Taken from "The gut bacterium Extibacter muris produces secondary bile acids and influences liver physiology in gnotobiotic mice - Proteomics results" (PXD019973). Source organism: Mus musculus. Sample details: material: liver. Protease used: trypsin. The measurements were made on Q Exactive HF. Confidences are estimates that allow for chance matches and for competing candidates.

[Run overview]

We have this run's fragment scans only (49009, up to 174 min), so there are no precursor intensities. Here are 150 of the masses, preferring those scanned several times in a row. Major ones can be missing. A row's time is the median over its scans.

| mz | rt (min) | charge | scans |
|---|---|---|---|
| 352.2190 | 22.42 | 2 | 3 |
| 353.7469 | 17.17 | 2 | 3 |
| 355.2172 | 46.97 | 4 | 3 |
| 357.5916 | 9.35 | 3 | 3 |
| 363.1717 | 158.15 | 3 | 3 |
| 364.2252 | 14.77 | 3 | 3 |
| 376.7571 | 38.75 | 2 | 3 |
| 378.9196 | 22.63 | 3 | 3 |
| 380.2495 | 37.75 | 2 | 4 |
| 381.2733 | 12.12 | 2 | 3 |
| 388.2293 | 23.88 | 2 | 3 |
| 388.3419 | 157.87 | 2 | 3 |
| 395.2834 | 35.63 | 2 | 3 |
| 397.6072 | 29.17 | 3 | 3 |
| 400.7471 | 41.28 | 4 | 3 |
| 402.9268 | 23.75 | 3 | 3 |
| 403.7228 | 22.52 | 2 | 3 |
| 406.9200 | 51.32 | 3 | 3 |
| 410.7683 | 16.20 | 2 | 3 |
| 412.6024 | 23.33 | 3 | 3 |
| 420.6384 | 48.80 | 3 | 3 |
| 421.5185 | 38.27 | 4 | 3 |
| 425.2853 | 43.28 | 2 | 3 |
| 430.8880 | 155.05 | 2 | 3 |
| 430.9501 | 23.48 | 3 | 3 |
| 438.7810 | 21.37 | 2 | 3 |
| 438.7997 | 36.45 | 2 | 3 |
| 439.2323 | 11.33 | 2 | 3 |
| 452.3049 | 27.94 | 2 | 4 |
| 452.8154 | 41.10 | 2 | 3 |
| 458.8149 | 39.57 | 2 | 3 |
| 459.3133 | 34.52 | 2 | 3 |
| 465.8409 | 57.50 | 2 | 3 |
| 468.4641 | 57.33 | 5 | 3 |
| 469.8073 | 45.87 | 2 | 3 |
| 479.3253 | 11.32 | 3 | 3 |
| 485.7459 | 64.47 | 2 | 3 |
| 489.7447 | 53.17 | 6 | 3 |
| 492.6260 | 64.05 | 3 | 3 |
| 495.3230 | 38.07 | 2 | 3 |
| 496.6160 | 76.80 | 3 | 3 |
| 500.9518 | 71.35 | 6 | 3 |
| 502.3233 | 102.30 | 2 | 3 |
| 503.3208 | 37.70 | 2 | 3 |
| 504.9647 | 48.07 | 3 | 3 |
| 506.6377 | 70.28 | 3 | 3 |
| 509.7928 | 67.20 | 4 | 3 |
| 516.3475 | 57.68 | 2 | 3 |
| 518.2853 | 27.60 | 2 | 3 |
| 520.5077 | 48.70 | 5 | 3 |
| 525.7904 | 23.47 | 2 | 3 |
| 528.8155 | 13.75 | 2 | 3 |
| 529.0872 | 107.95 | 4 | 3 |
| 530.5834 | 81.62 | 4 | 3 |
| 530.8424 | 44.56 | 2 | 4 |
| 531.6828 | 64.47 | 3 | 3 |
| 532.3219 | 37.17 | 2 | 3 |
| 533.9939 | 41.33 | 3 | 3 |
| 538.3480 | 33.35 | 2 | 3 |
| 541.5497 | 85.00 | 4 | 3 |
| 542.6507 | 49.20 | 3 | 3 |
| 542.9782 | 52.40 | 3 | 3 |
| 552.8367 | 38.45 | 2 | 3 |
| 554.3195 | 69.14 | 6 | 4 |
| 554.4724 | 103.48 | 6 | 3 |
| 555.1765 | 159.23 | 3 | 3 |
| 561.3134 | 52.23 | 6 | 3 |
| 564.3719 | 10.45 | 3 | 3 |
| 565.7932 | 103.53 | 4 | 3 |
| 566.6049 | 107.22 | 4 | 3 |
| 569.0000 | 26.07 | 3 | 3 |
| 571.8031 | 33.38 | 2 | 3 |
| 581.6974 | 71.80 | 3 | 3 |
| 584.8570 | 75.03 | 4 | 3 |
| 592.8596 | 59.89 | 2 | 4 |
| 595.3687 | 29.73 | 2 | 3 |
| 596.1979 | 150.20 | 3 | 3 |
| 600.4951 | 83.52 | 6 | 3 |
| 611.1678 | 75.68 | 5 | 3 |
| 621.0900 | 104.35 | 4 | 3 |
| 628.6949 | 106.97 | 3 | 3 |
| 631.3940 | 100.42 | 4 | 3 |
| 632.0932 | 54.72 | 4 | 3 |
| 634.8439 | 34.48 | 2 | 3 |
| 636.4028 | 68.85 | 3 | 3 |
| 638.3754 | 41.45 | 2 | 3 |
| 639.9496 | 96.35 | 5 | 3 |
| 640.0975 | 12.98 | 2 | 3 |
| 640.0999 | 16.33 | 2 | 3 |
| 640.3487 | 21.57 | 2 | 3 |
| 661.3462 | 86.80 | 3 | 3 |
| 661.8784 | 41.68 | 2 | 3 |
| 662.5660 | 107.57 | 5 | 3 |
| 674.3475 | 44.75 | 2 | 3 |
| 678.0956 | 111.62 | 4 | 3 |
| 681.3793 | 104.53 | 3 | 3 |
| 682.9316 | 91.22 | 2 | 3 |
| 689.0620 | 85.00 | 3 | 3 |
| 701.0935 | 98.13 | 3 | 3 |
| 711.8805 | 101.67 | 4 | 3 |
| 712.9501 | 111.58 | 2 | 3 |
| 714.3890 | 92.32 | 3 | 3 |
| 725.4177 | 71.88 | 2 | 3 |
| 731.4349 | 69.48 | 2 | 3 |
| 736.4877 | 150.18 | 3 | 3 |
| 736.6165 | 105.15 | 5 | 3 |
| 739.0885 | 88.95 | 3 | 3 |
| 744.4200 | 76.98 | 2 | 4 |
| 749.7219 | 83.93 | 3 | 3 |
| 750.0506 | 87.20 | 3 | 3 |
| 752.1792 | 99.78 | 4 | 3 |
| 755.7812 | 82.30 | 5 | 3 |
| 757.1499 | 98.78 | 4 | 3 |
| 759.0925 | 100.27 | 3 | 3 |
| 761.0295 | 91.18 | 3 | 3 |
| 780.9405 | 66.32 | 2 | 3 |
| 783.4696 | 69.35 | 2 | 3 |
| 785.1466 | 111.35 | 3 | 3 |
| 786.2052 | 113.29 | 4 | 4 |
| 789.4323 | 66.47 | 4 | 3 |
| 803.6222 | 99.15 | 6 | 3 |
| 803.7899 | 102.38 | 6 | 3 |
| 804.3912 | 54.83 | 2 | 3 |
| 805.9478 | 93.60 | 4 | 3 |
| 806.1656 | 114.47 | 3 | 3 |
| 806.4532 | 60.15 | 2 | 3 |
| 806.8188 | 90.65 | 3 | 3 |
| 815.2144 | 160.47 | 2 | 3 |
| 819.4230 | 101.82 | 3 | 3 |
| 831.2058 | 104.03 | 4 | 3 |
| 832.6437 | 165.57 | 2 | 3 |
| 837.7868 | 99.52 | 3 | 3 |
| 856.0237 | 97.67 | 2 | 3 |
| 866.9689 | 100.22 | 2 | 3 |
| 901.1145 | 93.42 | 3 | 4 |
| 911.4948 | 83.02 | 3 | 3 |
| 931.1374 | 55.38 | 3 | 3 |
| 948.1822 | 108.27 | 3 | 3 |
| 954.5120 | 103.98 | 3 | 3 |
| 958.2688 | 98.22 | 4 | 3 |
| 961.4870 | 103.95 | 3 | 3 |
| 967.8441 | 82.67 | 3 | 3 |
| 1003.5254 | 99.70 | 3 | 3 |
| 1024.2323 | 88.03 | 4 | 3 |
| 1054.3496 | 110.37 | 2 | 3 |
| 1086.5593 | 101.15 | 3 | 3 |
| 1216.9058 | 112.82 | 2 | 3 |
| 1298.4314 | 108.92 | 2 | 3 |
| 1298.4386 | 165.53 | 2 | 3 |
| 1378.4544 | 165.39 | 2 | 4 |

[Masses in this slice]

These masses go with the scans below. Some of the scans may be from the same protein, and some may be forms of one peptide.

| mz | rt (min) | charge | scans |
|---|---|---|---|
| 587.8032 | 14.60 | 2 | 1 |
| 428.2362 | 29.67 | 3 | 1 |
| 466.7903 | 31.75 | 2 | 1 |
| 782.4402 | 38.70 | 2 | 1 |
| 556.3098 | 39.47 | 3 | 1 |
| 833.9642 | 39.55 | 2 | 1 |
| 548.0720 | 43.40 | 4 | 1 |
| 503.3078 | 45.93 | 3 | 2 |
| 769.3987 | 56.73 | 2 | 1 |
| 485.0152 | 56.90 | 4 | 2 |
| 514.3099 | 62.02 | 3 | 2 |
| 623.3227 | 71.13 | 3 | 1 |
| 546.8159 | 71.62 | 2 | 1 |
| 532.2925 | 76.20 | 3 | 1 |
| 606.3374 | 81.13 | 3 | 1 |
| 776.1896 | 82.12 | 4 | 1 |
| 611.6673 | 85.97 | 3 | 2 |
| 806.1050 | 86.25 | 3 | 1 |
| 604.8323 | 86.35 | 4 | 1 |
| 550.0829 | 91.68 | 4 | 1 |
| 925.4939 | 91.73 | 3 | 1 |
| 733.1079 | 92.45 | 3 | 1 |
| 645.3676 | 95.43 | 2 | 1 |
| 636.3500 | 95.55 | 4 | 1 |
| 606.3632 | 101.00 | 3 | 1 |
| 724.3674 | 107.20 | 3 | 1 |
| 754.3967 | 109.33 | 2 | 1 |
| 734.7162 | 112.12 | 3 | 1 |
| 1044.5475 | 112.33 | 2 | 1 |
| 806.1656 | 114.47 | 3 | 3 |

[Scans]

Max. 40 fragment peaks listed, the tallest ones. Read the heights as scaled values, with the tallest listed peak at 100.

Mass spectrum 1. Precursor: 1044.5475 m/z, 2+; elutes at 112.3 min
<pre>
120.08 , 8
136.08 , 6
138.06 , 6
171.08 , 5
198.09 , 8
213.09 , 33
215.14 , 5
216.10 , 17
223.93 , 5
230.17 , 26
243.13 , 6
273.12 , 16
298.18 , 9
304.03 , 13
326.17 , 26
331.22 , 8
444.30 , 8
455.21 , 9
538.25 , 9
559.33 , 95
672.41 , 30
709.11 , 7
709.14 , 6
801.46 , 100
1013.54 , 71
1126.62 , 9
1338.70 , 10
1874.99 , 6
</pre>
Proposed peptide: (+229.16)-TIDIEPDIETLLSQQSG - 90%
Annotation:
mz,ion
198.09,int. SQ-18
213.09,int. PD
215.14,int. TL
216.10,int. SQ
230.17,whole tag
243.13,int. IE
273.12,y3-18
326.17,int. PDI
331.22,b1
444.30,b2
455.21,int. DIEP
559.33,b3
672.41,b4
801.46,b5
1013.54,b7
1126.62,b8
1338.70,b10-18

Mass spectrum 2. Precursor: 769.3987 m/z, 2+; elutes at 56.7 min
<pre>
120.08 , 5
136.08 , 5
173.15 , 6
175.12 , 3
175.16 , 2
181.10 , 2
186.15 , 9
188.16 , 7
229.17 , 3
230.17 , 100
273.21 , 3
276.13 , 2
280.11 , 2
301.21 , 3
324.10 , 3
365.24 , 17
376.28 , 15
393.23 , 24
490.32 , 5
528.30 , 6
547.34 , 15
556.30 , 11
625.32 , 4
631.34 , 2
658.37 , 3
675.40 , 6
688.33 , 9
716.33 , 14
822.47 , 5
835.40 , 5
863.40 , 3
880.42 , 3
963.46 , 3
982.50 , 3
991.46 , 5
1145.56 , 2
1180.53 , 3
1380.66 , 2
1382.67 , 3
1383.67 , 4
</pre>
Proposed peptide: (+229.16)-YYC(+57.02)FQGNK(+229.16) - 99%
Annotation:
mz,ion
120.08,F immonium
136.08,Y immonium
230.17,whole tag
276.13,int. FQ
324.10,int. YC(+57.02)
365.24,a1
376.28,y1
393.23,b1
490.32,y2
528.30,a2
547.34,y3
556.30,b2
658.37,y4-17
675.40,y4
688.33,a3
716.33,b3
822.47,y5
835.40,a4
863.40,b4
963.46,a5
982.50,y6
991.46,b5
1145.56,y7

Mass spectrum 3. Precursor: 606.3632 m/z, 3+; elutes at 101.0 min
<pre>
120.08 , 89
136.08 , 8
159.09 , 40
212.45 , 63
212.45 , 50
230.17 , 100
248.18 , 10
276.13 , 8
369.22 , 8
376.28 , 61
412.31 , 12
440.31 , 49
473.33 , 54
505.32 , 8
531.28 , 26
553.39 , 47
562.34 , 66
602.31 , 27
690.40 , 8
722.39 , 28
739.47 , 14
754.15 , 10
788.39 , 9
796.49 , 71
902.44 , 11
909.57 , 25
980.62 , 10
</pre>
Proposed peptide: (+229.16)-PIIWGLAFQGEK(+229.16) - 99%
Annotation:
mz,ion
120.08,F immonium
159.09,W immonium
230.17,whole tag
276.13,int. FQ
376.28,y1
412.31,a2
440.31,b2
505.32,y2
553.39,b3
562.34,y3
690.40,y4
739.47,b4
796.49,b5
909.57,b6
980.62,b7

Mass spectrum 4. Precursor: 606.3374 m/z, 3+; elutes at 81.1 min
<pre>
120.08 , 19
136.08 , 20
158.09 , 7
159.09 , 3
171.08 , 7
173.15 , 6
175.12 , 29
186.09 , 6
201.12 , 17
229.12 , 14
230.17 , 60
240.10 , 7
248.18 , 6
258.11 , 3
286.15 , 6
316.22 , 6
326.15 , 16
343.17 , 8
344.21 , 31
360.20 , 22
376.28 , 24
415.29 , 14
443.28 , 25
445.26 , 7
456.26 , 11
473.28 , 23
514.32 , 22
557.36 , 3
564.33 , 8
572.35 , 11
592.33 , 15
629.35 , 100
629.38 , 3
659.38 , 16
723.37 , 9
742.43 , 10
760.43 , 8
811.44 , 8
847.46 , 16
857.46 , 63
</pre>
Proposed peptide: (+229.16)-NVADIDLSTSVLGQR - 99%
Annotation:
mz,ion
158.09,y1-17
175.12,y1
186.09,int. GQ
201.12,int. LS
229.12,int. DI
230.17,whole tag
286.15,y2-17
316.22,a1
343.17,y3-17
344.21,b1
360.20,y3
415.29,a2
443.28,b2
456.26,y4-17
473.28,y4
514.32,b3
572.35,y5
629.35,b4
659.38,y6
742.43,b5
760.43,y7
847.46,y8
857.46,b6

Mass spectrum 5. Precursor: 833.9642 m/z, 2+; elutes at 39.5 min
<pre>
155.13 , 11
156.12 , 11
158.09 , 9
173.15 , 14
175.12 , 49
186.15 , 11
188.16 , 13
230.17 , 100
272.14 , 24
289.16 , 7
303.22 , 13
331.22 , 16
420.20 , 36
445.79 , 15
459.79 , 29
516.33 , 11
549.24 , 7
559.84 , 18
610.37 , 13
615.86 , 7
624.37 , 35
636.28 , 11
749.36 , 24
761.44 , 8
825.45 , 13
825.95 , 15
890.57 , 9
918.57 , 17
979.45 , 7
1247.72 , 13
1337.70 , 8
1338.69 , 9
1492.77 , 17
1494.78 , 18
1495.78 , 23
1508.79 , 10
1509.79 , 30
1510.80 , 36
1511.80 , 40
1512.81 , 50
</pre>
Proposed peptide: (+229.16)-TK(+229.16)TEISEMNR - 99%
Annotation:
mz,ion
158.09,y1-17
175.12,y1
230.17,whole tag
272.14,y2-17
289.16,y2
303.22,a1
331.22,b1
420.20,y3
516.33,b5^2+
549.24,y4
559.84,b6^2+
624.37,b7^2+
636.28,y5
749.36,y6
825.45,prec-17^2+
825.95,prec-17^2+ 13C
890.57,a4
918.57,b4
979.45,y8
1247.72,b7

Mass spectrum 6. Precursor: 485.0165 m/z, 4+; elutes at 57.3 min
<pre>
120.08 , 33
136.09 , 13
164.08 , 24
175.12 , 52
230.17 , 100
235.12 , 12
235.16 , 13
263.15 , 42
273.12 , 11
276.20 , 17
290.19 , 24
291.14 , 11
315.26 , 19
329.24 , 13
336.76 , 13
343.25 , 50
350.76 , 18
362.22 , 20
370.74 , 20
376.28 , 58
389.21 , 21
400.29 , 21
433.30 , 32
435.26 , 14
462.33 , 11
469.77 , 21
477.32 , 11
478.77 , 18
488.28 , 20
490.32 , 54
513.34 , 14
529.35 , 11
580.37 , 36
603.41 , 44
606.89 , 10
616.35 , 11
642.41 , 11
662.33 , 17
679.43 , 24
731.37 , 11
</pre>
Proposed peptide: (+229.16)-LFLHESIHNEVVDR - 99%
Annotation:
mz,ion
120.08,F immonium
175.12,y1
230.17,whole tag
273.12,y2-17
315.26,a1
343.25,b1
370.74,b4^2+
389.21,y3
435.26,b5^2+
462.33,a2
469.77,b6-18^2+
478.77,b6^2+
488.28,y4
490.32,b2
603.41,b3
731.37,y6

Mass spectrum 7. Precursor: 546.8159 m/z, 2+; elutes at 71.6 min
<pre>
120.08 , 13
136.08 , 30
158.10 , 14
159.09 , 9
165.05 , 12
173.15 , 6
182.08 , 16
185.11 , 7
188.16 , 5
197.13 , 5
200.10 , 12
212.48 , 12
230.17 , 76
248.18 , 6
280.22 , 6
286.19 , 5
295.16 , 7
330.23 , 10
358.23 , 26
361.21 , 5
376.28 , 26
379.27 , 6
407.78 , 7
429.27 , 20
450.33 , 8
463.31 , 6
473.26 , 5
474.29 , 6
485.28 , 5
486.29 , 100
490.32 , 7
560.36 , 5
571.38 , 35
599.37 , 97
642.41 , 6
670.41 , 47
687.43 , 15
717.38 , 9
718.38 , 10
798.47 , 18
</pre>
Proposed peptide: (+229.16)-QAGIAQLY - 99%
Annotation:
mz,ion
136.08,Y immonium
182.08,y1
200.10,int. AQ
230.17,whole tag
295.16,y2
330.23,a1
358.23,b1
429.27,b2
486.29,b3
571.38,a4
599.37,b4
642.41,a5
670.41,b5
718.38,y7-17
798.47,b6

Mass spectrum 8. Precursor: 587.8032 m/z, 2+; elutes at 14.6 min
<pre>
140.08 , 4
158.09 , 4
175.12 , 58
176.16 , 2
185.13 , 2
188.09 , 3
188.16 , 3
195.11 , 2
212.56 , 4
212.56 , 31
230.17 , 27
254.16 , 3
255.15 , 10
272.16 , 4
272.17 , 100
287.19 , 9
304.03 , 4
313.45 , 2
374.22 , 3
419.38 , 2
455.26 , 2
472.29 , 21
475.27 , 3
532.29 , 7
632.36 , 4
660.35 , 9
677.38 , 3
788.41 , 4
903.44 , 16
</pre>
Proposed peptide: (+229.16)-GSTGQQDPR - 99%
Annotation:
mz,ion
158.09,y1-17
175.12,y1
230.17,whole tag
254.16,y2-18
255.15,y2-17
272.17,y2
287.19,b1
374.22,b2
475.27,b3
532.29,b4
632.36,a5
660.35,b5
788.41,b6
903.44,b7

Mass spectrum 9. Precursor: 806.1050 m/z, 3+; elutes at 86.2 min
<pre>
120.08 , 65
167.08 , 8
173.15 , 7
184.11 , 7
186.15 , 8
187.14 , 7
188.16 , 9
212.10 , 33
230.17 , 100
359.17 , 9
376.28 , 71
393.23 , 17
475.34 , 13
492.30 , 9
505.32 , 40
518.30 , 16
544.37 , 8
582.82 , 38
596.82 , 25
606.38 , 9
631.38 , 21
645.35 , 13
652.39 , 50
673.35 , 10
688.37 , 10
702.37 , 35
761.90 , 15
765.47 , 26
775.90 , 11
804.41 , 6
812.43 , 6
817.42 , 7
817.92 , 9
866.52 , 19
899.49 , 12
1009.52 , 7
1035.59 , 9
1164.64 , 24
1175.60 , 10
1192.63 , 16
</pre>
Proposed peptide: (+229.16)-YVRPGGGFEPNFTLFEK(+229.16) - 99%
Annotation:
mz,ion
120.08,F immonium
184.11,int. PN-28
212.10,int. PN
230.17,whole tag
359.17,int. PNF
376.28,y1
393.23,b1
492.30,b2
505.32,y2
596.82,b9^2+
631.38,b3-17
645.35,b10^2+
652.39,y3
702.37,b11^2+
765.47,y4
775.90,b12^2+
817.42,b13-18^2+
817.92,b13-18^2+ 13C
866.52,y5
899.49,b7-17
1164.64,a9
1175.60,b9-17
1192.63,b9

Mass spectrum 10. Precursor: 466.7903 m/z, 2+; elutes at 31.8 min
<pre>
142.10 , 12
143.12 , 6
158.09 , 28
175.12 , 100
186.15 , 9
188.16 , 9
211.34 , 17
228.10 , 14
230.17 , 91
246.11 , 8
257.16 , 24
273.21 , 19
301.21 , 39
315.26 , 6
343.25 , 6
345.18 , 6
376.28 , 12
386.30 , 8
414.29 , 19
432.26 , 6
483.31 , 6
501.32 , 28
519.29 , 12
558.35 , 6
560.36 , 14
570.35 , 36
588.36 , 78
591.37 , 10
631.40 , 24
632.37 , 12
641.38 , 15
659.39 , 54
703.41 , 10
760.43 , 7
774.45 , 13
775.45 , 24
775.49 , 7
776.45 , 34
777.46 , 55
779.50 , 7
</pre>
Proposed peptide: (+229.16)-AISSAVR - 99%
Annotation:
mz,ion
158.09,y1-17
175.12,y1
228.10,int. SSA-18
230.17,whole tag
246.11,int. SSA
257.16,y2-17
273.21,a1
301.21,b1
345.18,int. SSAV
386.30,a2
414.29,b2
432.26,y4
483.31,b3-18
501.32,b3
519.29,y5
560.36,a4
570.35,b4-18
588.36,b4
631.40,a5
632.37,y6
641.38,b5-18
659.39,b5

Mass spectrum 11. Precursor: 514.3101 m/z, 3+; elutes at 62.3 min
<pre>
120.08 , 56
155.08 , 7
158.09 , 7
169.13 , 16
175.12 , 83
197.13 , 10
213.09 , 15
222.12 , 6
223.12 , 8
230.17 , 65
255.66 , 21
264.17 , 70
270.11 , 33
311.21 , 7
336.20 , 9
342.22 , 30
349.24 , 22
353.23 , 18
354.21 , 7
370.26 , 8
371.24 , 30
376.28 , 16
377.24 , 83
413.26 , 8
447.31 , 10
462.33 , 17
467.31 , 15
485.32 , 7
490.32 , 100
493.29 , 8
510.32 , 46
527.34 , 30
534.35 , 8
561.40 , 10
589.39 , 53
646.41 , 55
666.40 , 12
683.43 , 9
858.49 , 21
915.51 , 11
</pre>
Proposed peptide: (+229.16)-FLVGPDGVPVRR - 99%
Annotation:
mz,ion
120.08,F immonium
155.08,int. GP
158.09,y1-17
169.13,int. VP-28
175.12,y1
197.13,int. VP
213.09,int. PD
230.17,whole tag
255.66,y4-17^2+
264.17,y4^2+
270.11,int. GPD
342.22,y6^2+
349.24,a1
353.23,int. PVR
377.24,b1
413.26,y3-17
462.33,a2
490.32,b2
510.32,y4-17
527.34,y4
561.40,a3
589.39,b3
646.41,b4
666.40,y6-17
683.43,y6
858.49,b6
915.51,b7

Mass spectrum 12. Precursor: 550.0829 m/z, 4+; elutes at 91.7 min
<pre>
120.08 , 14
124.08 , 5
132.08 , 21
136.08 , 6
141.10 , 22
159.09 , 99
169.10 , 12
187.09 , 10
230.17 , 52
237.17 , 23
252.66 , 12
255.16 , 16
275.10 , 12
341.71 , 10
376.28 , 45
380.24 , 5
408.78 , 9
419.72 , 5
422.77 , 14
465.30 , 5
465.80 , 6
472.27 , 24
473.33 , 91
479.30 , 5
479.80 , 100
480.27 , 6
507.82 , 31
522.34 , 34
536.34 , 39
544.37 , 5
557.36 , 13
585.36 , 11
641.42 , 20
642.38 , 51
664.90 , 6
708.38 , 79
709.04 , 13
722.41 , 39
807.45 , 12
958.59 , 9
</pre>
Proposed peptide: (+229.16)-K(+229.16)AWNIWADIPAPK(+229.16) - 99%
Annotation:
mz,ion
141.10,int. PA-28
159.09,W immonium
169.10,int. PA
230.17,whole tag
237.17,y2^2+
376.28,y1
422.77,b3^2+
473.33,y2
479.80,b4^2+
536.34,b5^2+
544.37,y3
641.42,y4
664.90,b7^2+
722.41,b8^2+
958.59,b4

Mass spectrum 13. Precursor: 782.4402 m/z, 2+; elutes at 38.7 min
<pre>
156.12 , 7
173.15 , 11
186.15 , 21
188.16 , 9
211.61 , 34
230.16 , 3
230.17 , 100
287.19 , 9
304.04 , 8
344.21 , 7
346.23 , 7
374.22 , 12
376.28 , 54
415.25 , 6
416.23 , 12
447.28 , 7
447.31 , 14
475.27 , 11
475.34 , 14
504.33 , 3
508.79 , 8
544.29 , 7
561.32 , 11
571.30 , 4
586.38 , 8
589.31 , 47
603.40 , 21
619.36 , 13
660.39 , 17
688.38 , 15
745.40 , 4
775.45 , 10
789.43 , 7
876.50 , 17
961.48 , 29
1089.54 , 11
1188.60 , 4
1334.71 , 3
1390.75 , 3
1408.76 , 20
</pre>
Proposed peptide: (+229.16)-GSTNVTGDQVK(+229.16) - 99%
Annotation:
mz,ion
230.17,whole tag
287.19,b1
346.23,a2
374.22,b2
376.28,y1
447.28,a3
475.27,b3
475.34,y2
561.32,a4
571.30,b4-18
586.38,y3-17
589.31,b4
603.40,y3
660.39,a5
688.38,b5
775.45,y5
789.43,b6
876.50,y6
961.48,b8
1089.54,b9
1188.60,b10

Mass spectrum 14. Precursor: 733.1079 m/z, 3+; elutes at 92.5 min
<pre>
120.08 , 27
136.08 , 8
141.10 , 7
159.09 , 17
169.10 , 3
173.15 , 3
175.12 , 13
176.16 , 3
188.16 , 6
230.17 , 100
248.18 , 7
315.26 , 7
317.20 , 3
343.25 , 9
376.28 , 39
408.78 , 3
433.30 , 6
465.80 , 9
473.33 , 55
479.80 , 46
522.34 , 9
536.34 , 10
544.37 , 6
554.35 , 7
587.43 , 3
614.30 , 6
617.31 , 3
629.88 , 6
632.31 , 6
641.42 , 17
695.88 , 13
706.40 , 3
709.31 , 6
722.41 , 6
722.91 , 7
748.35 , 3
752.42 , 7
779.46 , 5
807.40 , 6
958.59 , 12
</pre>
Same neutral mass as scan 12, in a different charge state. Shared peaks include that scan's b4, b4^2+, b5^2+, b8^2+, y1, y2, y3 and y4.
Proposed peptide: (+229.16)-K(+229.16)AWNIWADIPAPK(+229.16) - 99%
Annotation:
mz,ion
141.10,int. PA-28
159.09,W immonium
169.10,int. PA
230.17,whole tag
376.28,y1
473.33,y2
479.80,b4^2+
536.34,b5^2+
544.37,y3
587.43,b1
641.42,y4
722.41,b8^2+
722.91,b8^2+ 13C
958.59,b4

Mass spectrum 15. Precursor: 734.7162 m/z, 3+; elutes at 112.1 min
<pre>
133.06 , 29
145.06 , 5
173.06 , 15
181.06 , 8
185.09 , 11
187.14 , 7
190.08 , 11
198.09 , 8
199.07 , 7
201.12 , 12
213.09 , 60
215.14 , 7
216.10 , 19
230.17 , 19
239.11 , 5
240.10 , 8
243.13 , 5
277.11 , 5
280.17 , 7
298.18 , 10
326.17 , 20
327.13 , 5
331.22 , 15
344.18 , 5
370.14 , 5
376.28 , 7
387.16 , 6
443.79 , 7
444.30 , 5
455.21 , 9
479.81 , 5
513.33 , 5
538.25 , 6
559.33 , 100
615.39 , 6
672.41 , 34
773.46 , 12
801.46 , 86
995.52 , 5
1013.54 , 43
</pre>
Compared with scan 1, this peptide measures about 114.05 Da heavier. Shared peaks include scan 1's b1, b2, b3, b4, b5 and b7.
Proposed peptide: (+229.16)-TIDIEPDIETLLSQQSGN - 99%
Annotation:
mz,ion
133.06,y1
145.06,int. SG
173.06,y2-17
185.09,int. PD-28
187.14,int. TL-28
190.08,y2
198.09,int. SQ-18
201.12,int. LS
213.09,int. PD
215.14,int. TL
216.10,int. SQ
230.17,whole tag
243.13,int. IE
277.11,y3
326.17,int. PDI
331.22,b1
344.18,int. IET
387.16,y4-18
444.30,b2
455.21,int. DIEP
559.33,b3
672.41,b4
773.46,a5
801.46,b5
995.52,b7-18
1013.54,b7

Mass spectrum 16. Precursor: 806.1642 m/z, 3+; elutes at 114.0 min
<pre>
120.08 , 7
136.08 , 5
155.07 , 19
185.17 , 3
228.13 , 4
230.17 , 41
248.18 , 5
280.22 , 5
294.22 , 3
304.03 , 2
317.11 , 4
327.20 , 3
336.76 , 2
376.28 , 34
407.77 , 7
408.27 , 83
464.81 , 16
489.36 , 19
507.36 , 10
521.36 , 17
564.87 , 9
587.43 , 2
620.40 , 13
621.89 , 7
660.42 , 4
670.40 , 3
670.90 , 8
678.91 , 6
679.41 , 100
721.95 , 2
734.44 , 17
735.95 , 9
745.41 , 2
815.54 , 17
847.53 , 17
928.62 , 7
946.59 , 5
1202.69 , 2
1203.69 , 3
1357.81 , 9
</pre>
Proposed peptide: (+229.16)-K(+229.16)LDILSNDLVINMLK(+229.16) - 99%
Annotation:
mz,ion
228.13,int. IN
230.17,whole tag
294.22,b1^2+
317.11,int. SND
327.20,int. VIN
376.28,y1
408.27,b3^2+
464.81,b4^2+
489.36,y2
521.36,b5^2+
564.87,b6^2+
587.43,b1
620.40,y3
621.89,b7^2+
670.40,b8-18^2+
670.90,b8-17^2+
679.41,b8^2+
734.44,y4
735.95,b9^2+
815.54,b3
847.53,y5
928.62,b4
946.59,y6
1357.81,b8

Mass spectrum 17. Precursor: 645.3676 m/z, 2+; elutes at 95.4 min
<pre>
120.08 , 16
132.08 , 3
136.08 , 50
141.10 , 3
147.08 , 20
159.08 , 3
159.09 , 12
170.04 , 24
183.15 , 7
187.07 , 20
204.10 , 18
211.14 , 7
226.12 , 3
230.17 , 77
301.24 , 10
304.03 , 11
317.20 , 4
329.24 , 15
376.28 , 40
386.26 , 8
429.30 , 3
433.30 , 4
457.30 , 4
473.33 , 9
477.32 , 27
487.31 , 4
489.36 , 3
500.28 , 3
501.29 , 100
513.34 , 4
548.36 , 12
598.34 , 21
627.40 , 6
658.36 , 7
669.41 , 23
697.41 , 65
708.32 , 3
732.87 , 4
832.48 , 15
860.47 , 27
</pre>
Proposed peptide: (+229.16)-VGDPVYLLGQ - 99%
Annotation:
mz,ion
136.08,Y immonium
147.08,y1
187.07,y2-17
204.10,y2
230.17,whole tag
301.24,a1
329.24,b1
386.26,b2
501.29,b3
598.34,b4
669.41,a5
697.41,b5
832.48,a6
860.47,b6

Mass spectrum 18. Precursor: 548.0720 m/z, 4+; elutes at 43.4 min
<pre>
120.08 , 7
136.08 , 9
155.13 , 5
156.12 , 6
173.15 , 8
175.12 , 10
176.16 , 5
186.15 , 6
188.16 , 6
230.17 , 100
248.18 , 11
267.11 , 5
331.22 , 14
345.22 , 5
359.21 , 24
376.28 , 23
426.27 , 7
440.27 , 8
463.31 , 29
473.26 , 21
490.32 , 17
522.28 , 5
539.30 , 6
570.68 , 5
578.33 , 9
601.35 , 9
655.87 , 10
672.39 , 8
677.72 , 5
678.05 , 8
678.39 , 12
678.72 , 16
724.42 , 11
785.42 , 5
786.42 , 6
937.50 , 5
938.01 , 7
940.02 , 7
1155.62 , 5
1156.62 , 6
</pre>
Proposed peptide: (+229.16)-EYK(+229.16)PYK(+229.16)DDSK(+229.16) - 99%
Annotation:
mz,ion
136.08,Y immonium
230.17,whole tag
331.22,a1
359.21,b1
376.28,y1
440.27,b3^2+
463.31,y2
522.28,b2
578.33,y3
655.87,y7^2+

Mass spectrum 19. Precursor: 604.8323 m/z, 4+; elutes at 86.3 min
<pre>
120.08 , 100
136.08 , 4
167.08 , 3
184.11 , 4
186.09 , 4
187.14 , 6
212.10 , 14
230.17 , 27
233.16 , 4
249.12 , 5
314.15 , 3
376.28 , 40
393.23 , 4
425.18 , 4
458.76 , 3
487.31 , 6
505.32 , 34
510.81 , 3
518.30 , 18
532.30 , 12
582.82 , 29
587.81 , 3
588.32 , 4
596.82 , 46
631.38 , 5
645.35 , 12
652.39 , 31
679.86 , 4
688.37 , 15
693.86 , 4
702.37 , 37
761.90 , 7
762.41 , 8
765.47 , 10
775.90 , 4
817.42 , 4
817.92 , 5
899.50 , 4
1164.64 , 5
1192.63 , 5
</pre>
Same neutral mass as scan 9, in a different charge state and at about the same time. Shared peaks include scan 9's b9^2+, b10^2+, b11^2+, b12^2+, y1, y2, y3 and y4.
Proposed peptide: (+229.16)-YVRPGGGFEPNFTLFEK(+229.16) - 99%
Annotation:
mz,ion
120.08,F immonium
136.08,Y immonium
184.11,int. PN-28
212.10,int. PN
230.17,whole tag
249.12,int. FT
376.28,y1
393.23,b1
458.76,b7^2+
487.31,y2-18
505.32,y2
532.30,b8^2+
587.81,b9-18^2+
588.32,b9-18^2+ 13C
596.82,b9^2+
631.38,b3-17
645.35,b10^2+
652.39,y3
693.86,b11-17^2+
702.37,b11^2+
765.47,y4
775.90,b12^2+
817.42,b13-18^2+
817.92,b13-18^2+ 13C
899.50,b7-17
1164.64,a9
1192.63,b9

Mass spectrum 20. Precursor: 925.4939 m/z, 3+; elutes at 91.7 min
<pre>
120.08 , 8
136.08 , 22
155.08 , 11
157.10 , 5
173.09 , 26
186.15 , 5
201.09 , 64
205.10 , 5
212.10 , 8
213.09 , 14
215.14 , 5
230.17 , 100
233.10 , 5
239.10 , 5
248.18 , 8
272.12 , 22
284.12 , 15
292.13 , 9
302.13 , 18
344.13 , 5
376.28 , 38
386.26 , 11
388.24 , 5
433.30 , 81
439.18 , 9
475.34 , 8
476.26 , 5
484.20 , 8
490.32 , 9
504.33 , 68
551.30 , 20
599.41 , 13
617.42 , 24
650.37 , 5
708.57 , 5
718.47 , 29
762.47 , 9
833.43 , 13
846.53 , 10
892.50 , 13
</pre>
Proposed peptide: AEAETMYQIK(+229.16)YEELQTLAGK(+229.16) - 90%
Annotation:
mz,ion
136.08,Y immonium
173.09,a2
201.09,b2
205.10,int. TM-28
215.14,int. TL
230.17,whole tag
233.10,int. TM
272.12,b3
284.12,int. AET-18
292.13,int. YQ
302.13,int. AET
376.28,y1
433.30,y2
484.20,b5-18
504.33,y3
599.41,y4-18
617.42,y4
650.37,int. K(+229.16)YE
718.47,y5
762.47,int. YQIK(+229.16)
846.53,y6

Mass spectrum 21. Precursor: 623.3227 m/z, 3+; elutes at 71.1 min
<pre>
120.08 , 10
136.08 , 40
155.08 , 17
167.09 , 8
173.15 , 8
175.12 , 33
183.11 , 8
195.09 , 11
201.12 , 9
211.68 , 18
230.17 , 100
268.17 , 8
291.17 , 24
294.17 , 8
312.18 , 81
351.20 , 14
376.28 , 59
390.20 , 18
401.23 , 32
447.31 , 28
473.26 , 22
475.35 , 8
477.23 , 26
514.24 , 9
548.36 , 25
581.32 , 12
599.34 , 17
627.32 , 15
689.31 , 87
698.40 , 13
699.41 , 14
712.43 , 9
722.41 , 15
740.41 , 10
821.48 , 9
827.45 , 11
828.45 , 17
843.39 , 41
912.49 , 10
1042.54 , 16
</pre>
Proposed peptide: (+229.16)-C(+57.02)SPDPGLTALLSDHR - 99%
Annotation:
mz,ion
175.12,y1
230.17,whole tag
268.17,int. PGL
294.17,y2-18
312.18,y2
390.20,b1
477.23,b2
514.24,y4
581.32,y11-18^2+
627.32,y5
689.31,b4
740.41,y6
843.39,b6
912.49,y8
Further peaks fit a co-eluting peptide: (+229.16)-GNPTVEVDLYTAK(+229.16), charge 3, m/z 622.35; its peaks: y1 376.28, b2 401.23, y2 447.31, y3 548.36, b4 599.34, b5 698.40, b6 827.45

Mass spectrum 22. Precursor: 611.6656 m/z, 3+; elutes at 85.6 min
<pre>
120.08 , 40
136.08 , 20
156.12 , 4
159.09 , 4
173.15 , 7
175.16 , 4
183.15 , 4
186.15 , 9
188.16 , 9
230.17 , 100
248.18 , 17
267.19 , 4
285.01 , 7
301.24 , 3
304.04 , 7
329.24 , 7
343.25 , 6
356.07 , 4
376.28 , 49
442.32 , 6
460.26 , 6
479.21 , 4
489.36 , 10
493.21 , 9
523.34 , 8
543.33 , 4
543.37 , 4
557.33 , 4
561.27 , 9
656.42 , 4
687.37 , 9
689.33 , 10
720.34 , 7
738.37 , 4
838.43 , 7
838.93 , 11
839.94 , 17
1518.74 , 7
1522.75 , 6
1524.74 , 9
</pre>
Proposed peptide: (+229.16)-TEMENEFVLIK(+229.16) + a sodium ion in place of a proton (+21.982 Da) (site open) - 40%; or none of these - 60%
Annotation:
mz,ion
120.08,F immonium
230.17,whole tag
376.28,y1
460.26,b2
489.36,y2
557.33,y7^2+
687.37,y9^2+
720.34,b4

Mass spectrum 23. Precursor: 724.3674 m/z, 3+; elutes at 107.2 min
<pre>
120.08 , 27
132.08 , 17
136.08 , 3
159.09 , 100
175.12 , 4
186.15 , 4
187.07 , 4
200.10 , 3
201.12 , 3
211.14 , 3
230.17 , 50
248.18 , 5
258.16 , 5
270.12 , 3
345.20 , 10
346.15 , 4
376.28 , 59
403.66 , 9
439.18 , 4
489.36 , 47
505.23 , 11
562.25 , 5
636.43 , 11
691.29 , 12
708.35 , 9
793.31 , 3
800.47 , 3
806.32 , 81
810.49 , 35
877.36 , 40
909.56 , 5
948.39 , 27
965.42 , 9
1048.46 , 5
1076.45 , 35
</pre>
Proposed peptide: (+229.16)-DC(+57.02)GEDAAQWVSSFLK(+229.16) - 99%
Annotation:
mz,ion
120.08,F immonium
159.09,W immonium
187.07,int. GE
200.10,int. AQ
230.17,whole tag
345.20,b1
376.28,y1
489.36,y2
505.23,b2
562.25,b3
636.43,y3
691.29,b4
806.32,b5
810.49,y5
877.36,b6
909.56,y6
948.39,b7
1048.46,a8
1076.45,b8

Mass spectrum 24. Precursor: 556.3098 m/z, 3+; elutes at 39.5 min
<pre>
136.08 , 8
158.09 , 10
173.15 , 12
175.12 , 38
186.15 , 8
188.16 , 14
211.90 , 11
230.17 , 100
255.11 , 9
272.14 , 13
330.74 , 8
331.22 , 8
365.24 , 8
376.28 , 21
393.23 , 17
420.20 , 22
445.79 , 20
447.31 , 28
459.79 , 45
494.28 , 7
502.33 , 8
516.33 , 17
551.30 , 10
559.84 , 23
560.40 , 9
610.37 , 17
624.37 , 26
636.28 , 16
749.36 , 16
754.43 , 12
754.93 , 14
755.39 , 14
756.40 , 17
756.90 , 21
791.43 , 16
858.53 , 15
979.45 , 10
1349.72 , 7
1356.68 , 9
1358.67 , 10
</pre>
The same neutral mass as scan 5, at another charge and at about the same time. Shared peaks include that scan's b5^2+, b6^2+, b7^2+, y1, y3, y5, y6 and y8.
Proposed peptide: (+229.16)-TK(+229.16)TEISEMNR - 99%
Annotation:
mz,ion
158.09,y1-17
175.12,y1
230.17,whole tag
272.14,y2-17
331.22,b1
420.20,y3
459.79,b4^2+
516.33,b5^2+
559.84,b6^2+
624.37,b7^2+
636.28,y5
749.36,y6
979.45,y8

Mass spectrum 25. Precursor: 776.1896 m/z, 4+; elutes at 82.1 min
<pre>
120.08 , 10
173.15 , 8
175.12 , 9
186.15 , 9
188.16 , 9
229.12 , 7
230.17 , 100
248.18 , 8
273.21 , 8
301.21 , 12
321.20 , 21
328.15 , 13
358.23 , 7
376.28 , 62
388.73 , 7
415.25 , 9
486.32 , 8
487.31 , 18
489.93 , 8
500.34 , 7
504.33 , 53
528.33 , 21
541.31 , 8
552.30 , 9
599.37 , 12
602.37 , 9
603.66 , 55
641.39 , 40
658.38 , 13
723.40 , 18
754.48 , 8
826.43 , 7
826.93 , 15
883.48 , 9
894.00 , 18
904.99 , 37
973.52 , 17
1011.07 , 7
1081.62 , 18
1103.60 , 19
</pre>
Proposed peptide: (+229.16)-AGGLATTGDK(+229.16)DILDIVPTEIHQK(+229.16) with a sodium ion in place of a proton (+21.982 Da) (unlocalised) - 90%
Annotation:
mz,ion
229.12,int. DI
230.17,whole tag
273.21,a1
301.21,b1
321.20,y3^2+
328.15,int. PTE
358.23,b2
376.28,y1
415.25,b3
486.32,y2-18
487.31,y2-17
500.34,a4
504.33,y2
528.33,b4
541.31,y7^2+
599.37,b5
641.39,y3
723.40,b11^2+
754.48,y4
904.99,b14^2+
973.52,b9
1011.07,b16^2+
1081.62,y7

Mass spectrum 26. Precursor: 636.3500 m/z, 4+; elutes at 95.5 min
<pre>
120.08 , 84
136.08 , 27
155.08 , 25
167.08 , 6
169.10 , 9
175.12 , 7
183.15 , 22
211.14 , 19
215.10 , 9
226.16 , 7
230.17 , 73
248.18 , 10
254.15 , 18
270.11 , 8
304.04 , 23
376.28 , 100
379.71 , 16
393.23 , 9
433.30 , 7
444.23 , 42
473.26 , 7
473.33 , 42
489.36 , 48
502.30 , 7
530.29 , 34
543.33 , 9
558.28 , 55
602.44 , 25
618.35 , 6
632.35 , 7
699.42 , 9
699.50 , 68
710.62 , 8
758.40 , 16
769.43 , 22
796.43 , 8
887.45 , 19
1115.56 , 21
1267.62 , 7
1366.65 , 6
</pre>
Proposed peptide: (+229.16)-YHVEELDPGVVDNFPLLK(+229.16) - 90%
Annotation:
mz,ion
120.08,F immonium
136.08,Y immonium
155.08,int. PG
183.15,int. PL-28
211.14,int. PL
215.10,int. VD
230.17,whole tag
254.15,int. PGV
270.11,int. DPG
376.28,y1
379.71,b4^2+
393.23,b1
444.23,b5^2+
489.36,y2
502.30,a2
530.29,b2
558.28,b7^2+
602.44,y3
699.50,y4
758.40,b4
887.45,b5
1115.56,b7

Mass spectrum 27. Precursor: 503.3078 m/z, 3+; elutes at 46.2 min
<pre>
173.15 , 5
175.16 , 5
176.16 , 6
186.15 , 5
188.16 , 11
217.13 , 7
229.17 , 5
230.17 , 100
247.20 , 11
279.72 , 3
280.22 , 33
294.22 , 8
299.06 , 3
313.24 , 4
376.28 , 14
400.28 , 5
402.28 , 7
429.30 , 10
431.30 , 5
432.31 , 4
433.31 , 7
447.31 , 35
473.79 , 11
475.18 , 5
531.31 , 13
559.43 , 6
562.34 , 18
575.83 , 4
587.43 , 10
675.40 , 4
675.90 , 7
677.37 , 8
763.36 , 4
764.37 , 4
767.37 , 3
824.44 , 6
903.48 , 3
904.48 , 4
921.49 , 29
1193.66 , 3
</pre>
Proposed peptide: (+229.16)-K(+229.16)PFDDAK(+229.16) - 99%
Annotation:
mz,ion
230.17,whole tag
294.22,b1^2+
376.28,y1
429.30,y2-18
447.31,y2
473.79,b4^2+
475.18,int. PFDD
531.31,b5^2+
559.43,a1
562.34,y3
587.43,b1
677.37,y4
824.44,y5
903.48,y6-18
921.49,y6

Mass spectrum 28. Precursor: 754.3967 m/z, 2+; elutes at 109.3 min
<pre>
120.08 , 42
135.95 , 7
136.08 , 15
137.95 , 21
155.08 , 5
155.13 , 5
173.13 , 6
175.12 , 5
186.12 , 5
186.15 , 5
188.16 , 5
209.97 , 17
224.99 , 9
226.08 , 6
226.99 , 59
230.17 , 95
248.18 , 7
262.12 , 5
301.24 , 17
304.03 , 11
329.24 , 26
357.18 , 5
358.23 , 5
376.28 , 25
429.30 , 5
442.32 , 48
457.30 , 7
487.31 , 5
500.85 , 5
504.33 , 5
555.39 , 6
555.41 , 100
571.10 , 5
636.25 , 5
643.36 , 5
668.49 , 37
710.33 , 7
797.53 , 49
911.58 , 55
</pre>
Proposed peptide: (+229.16)-VLLIENVASLUG - 99%
Annotation:
mz,ion
226.99,y2
230.17,whole tag
301.24,a1
329.24,b1
357.18,int. IEN
442.32,b2
555.41,b3
668.49,b4
797.53,b5
911.58,b6

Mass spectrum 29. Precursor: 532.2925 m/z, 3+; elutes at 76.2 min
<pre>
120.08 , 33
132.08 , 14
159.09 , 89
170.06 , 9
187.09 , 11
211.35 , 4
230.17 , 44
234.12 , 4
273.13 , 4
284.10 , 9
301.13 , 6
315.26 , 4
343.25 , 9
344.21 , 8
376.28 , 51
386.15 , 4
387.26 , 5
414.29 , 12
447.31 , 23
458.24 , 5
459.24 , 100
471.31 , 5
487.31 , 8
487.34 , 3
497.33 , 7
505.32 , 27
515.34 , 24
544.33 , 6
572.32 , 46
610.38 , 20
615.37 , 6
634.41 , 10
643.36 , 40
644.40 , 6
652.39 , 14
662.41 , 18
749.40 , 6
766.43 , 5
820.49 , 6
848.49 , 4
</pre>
Proposed peptide: (+229.16)-NDIAWNFEK(+229.16) - 99%
Annotation:
mz,ion
120.08,F immonium
159.09,W immonium
230.17,whole tag
273.13,int. WN-28
301.13,int. WN
344.21,b1
376.28,y1
459.24,b2
487.31,y2-18
505.32,y2
544.33,a3
572.32,b3
615.37,a4
643.36,b4
652.39,y3
749.40,y4-17
766.43,y4

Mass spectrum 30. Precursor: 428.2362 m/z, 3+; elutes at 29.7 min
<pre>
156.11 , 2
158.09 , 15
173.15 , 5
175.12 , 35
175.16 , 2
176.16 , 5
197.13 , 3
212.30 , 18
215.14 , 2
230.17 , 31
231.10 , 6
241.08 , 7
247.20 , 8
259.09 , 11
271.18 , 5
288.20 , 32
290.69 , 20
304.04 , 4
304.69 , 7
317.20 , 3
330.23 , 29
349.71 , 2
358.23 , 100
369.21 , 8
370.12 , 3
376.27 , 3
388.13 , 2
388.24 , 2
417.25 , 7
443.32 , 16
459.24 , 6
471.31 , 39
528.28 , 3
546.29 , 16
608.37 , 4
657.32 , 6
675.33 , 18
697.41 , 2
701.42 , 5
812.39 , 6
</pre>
Proposed peptide: (+229.16)-QIHEEEIR - 99%
Annotation:
mz,ion
158.09,y1-17
175.12,y1
230.17,whole tag
231.10,int. EE-28
241.08,int. EE-18
259.09,int. EE
271.18,y2-17
288.20,y2
304.69,b3^2+
330.23,a1
358.23,b1
369.21,b4^2+
370.12,int. EEE-18
388.13,int. EEE
417.25,y3
443.32,a2
471.31,b2
528.28,y4-18
546.29,y4
608.37,b3
657.32,y5-18
675.33,y5
812.39,y6

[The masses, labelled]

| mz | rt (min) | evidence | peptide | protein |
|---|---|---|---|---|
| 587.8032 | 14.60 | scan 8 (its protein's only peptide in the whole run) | (+229.16)-GSTGQQDPR | Rnf185 (rests on one peptide) |
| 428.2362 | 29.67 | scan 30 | (+229.16)-QIHEEEIR | Krt8 (or a close relative) |
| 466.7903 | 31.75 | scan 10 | (+229.16)-AISSAVR | Fbp1 (or a close relative) |
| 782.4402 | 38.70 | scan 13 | (+229.16)-GSTNVTGDQVK(+229.16) | Fbp1 |
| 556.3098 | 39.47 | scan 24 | (+229.16)-TK(+229.16)TEISEMNR | Krt8 (or a close relative) |
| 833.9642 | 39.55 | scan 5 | (+229.16)-TK(+229.16)TEISEMNR | Krt8 (or a close relative) |
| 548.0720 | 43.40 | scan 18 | (+229.16)-EYK(+229.16)PYK(+229.16)DDSK(+229.16) | Bclaf1 |
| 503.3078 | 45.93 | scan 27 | (+229.16)-K(+229.16)PFDDAK(+229.16) | Gsta3 |
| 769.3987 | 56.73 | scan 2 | (+229.16)-YYC(+57.02)FQGNK(+229.16) | Hpx |
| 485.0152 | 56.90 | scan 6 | (+229.16)-LFLHESIHNEVVDR | Aldh7a1 |
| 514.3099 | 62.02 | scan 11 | (+229.16)-FLVGPDGVPVRR | Gpx1 |
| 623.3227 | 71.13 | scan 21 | (+229.16)-C(+57.02)SPDPGLTALLSDHR | Hpx |
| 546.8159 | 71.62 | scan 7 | (+229.16)-QAGIAQLY | Fbp1 |
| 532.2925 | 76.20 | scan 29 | (+229.16)-NDIAWNFEK(+229.16) | Gpx1 |
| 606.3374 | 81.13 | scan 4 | (+229.16)-NVADIDLSTSVLGQR | Hao1 |
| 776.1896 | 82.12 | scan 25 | (+229.16)-AGGLATTGDK(+229.16)DILDIVPTEIHQK(+229.16) and a sodium ion in place of a proton (+21.982 Da), position not fixed by the fragments | Fbp1 |
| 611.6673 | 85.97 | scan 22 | (+229.16)-TEMENEFVLIK(+229.16) with a sodium ion in place of a proton (+21.982 Da) (unlocalised) (only a guess) | Krt8 (or a close relative), if the peptide is right |
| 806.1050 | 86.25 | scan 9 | (+229.16)-YVRPGGGFEPNFTLFEK(+229.16) | Gpx1 |
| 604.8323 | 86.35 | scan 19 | (+229.16)-YVRPGGGFEPNFTLFEK(+229.16) | Gpx1 |
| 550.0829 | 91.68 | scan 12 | (+229.16)-K(+229.16)AWNIWADIPAPK(+229.16) | Aldh7a1 |
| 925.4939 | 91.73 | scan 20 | AEAETMYQIK(+229.16)YEELQTLAGK(+229.16) | Krt8 (or a close relative) |
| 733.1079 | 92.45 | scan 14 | (+229.16)-K(+229.16)AWNIWADIPAPK(+229.16) | Aldh7a1 |
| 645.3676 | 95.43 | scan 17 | (+229.16)-VGDPVYLLGQ | Mtarc1 |
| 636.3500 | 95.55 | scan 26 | (+229.16)-YHVEELDPGVVDNFPLLK(+229.16) | Gsta3 |
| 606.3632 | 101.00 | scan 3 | (+229.16)-PIIWGLAFQGEK(+229.16) | Hao1 |
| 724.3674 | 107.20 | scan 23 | (+229.16)-DC(+57.02)GEDAAQWVSSFLK(+229.16) | Mtarc1 |
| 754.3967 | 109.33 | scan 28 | (+229.16)-VLLIENVASLUG | Gpx1 |
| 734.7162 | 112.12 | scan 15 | (+229.16)-TIDIEPDIETLLSQQSGN | Gpx1 |
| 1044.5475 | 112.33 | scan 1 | (+229.16)-TIDIEPDIETLLSQQSG | Gpx1 |
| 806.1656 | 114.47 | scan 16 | (+229.16)-K(+229.16)LDILSNDLVINMLK(+229.16) | Fbp1 |

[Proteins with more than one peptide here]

- Scans 1, 9, 11, 15, 19, 28 and 29: 6 peptides of Glutathione peroxidase 1 (Gpx1, P11352). These scans cover residues 37-48, 96-112, 156-176 and 183-200 of its 201 residues.
- Scans 2 and 21: 2 peptides of Hemopexin (Hpx, Q91X72). These scans cover residues 197-204 and 255-269 of its 460 residues.
- Scans 3 and 4: 2 peptides of 2-Hydroxyacid oxidase 1 (Hao1, Q9WU19). These scans cover residues 56-70 and 316-327 of its 370 residues.
- Scans 5, 20, 24 and 30: 3 peptides of Keratin, type II cytoskeletal 8 (Krt8, P11679). These scans cover residues 232-239, 282-301 and 309-318 of its 490 residues. Scan 22 may belong here too.
- Scans 6, 12 and 14: 2 peptides of Alpha-aminoadipic semialdehyde dehydrogenase (Aldh7a1, Q9DBF1). These scans cover residues 97-109 and 336-349 of its 539 residues.
- Scans 7, 10, 13, 16 and 25: 5 peptides of Fructose-1,6-bisphosphatase 1 (Fbp1, Q9QXD6). These scans cover residues 44-58, 62-87 and 292-314 of its 338 residues. 1 of the peptides could also come from a close relative.
- Scans 17 and 23: 2 peptides of Mitochondrial amidoxime-reducing component 1 (Mtarc1, Q9CW42). These scans cover residues 163-177 and 331-340 of its 340 residues.
- Scans 26 and 27: 2 peptides of Glutathione S-transferase A3 (Gsta3, P30115). These scans cover residues 165-182 and 205-211 of its 221 residues.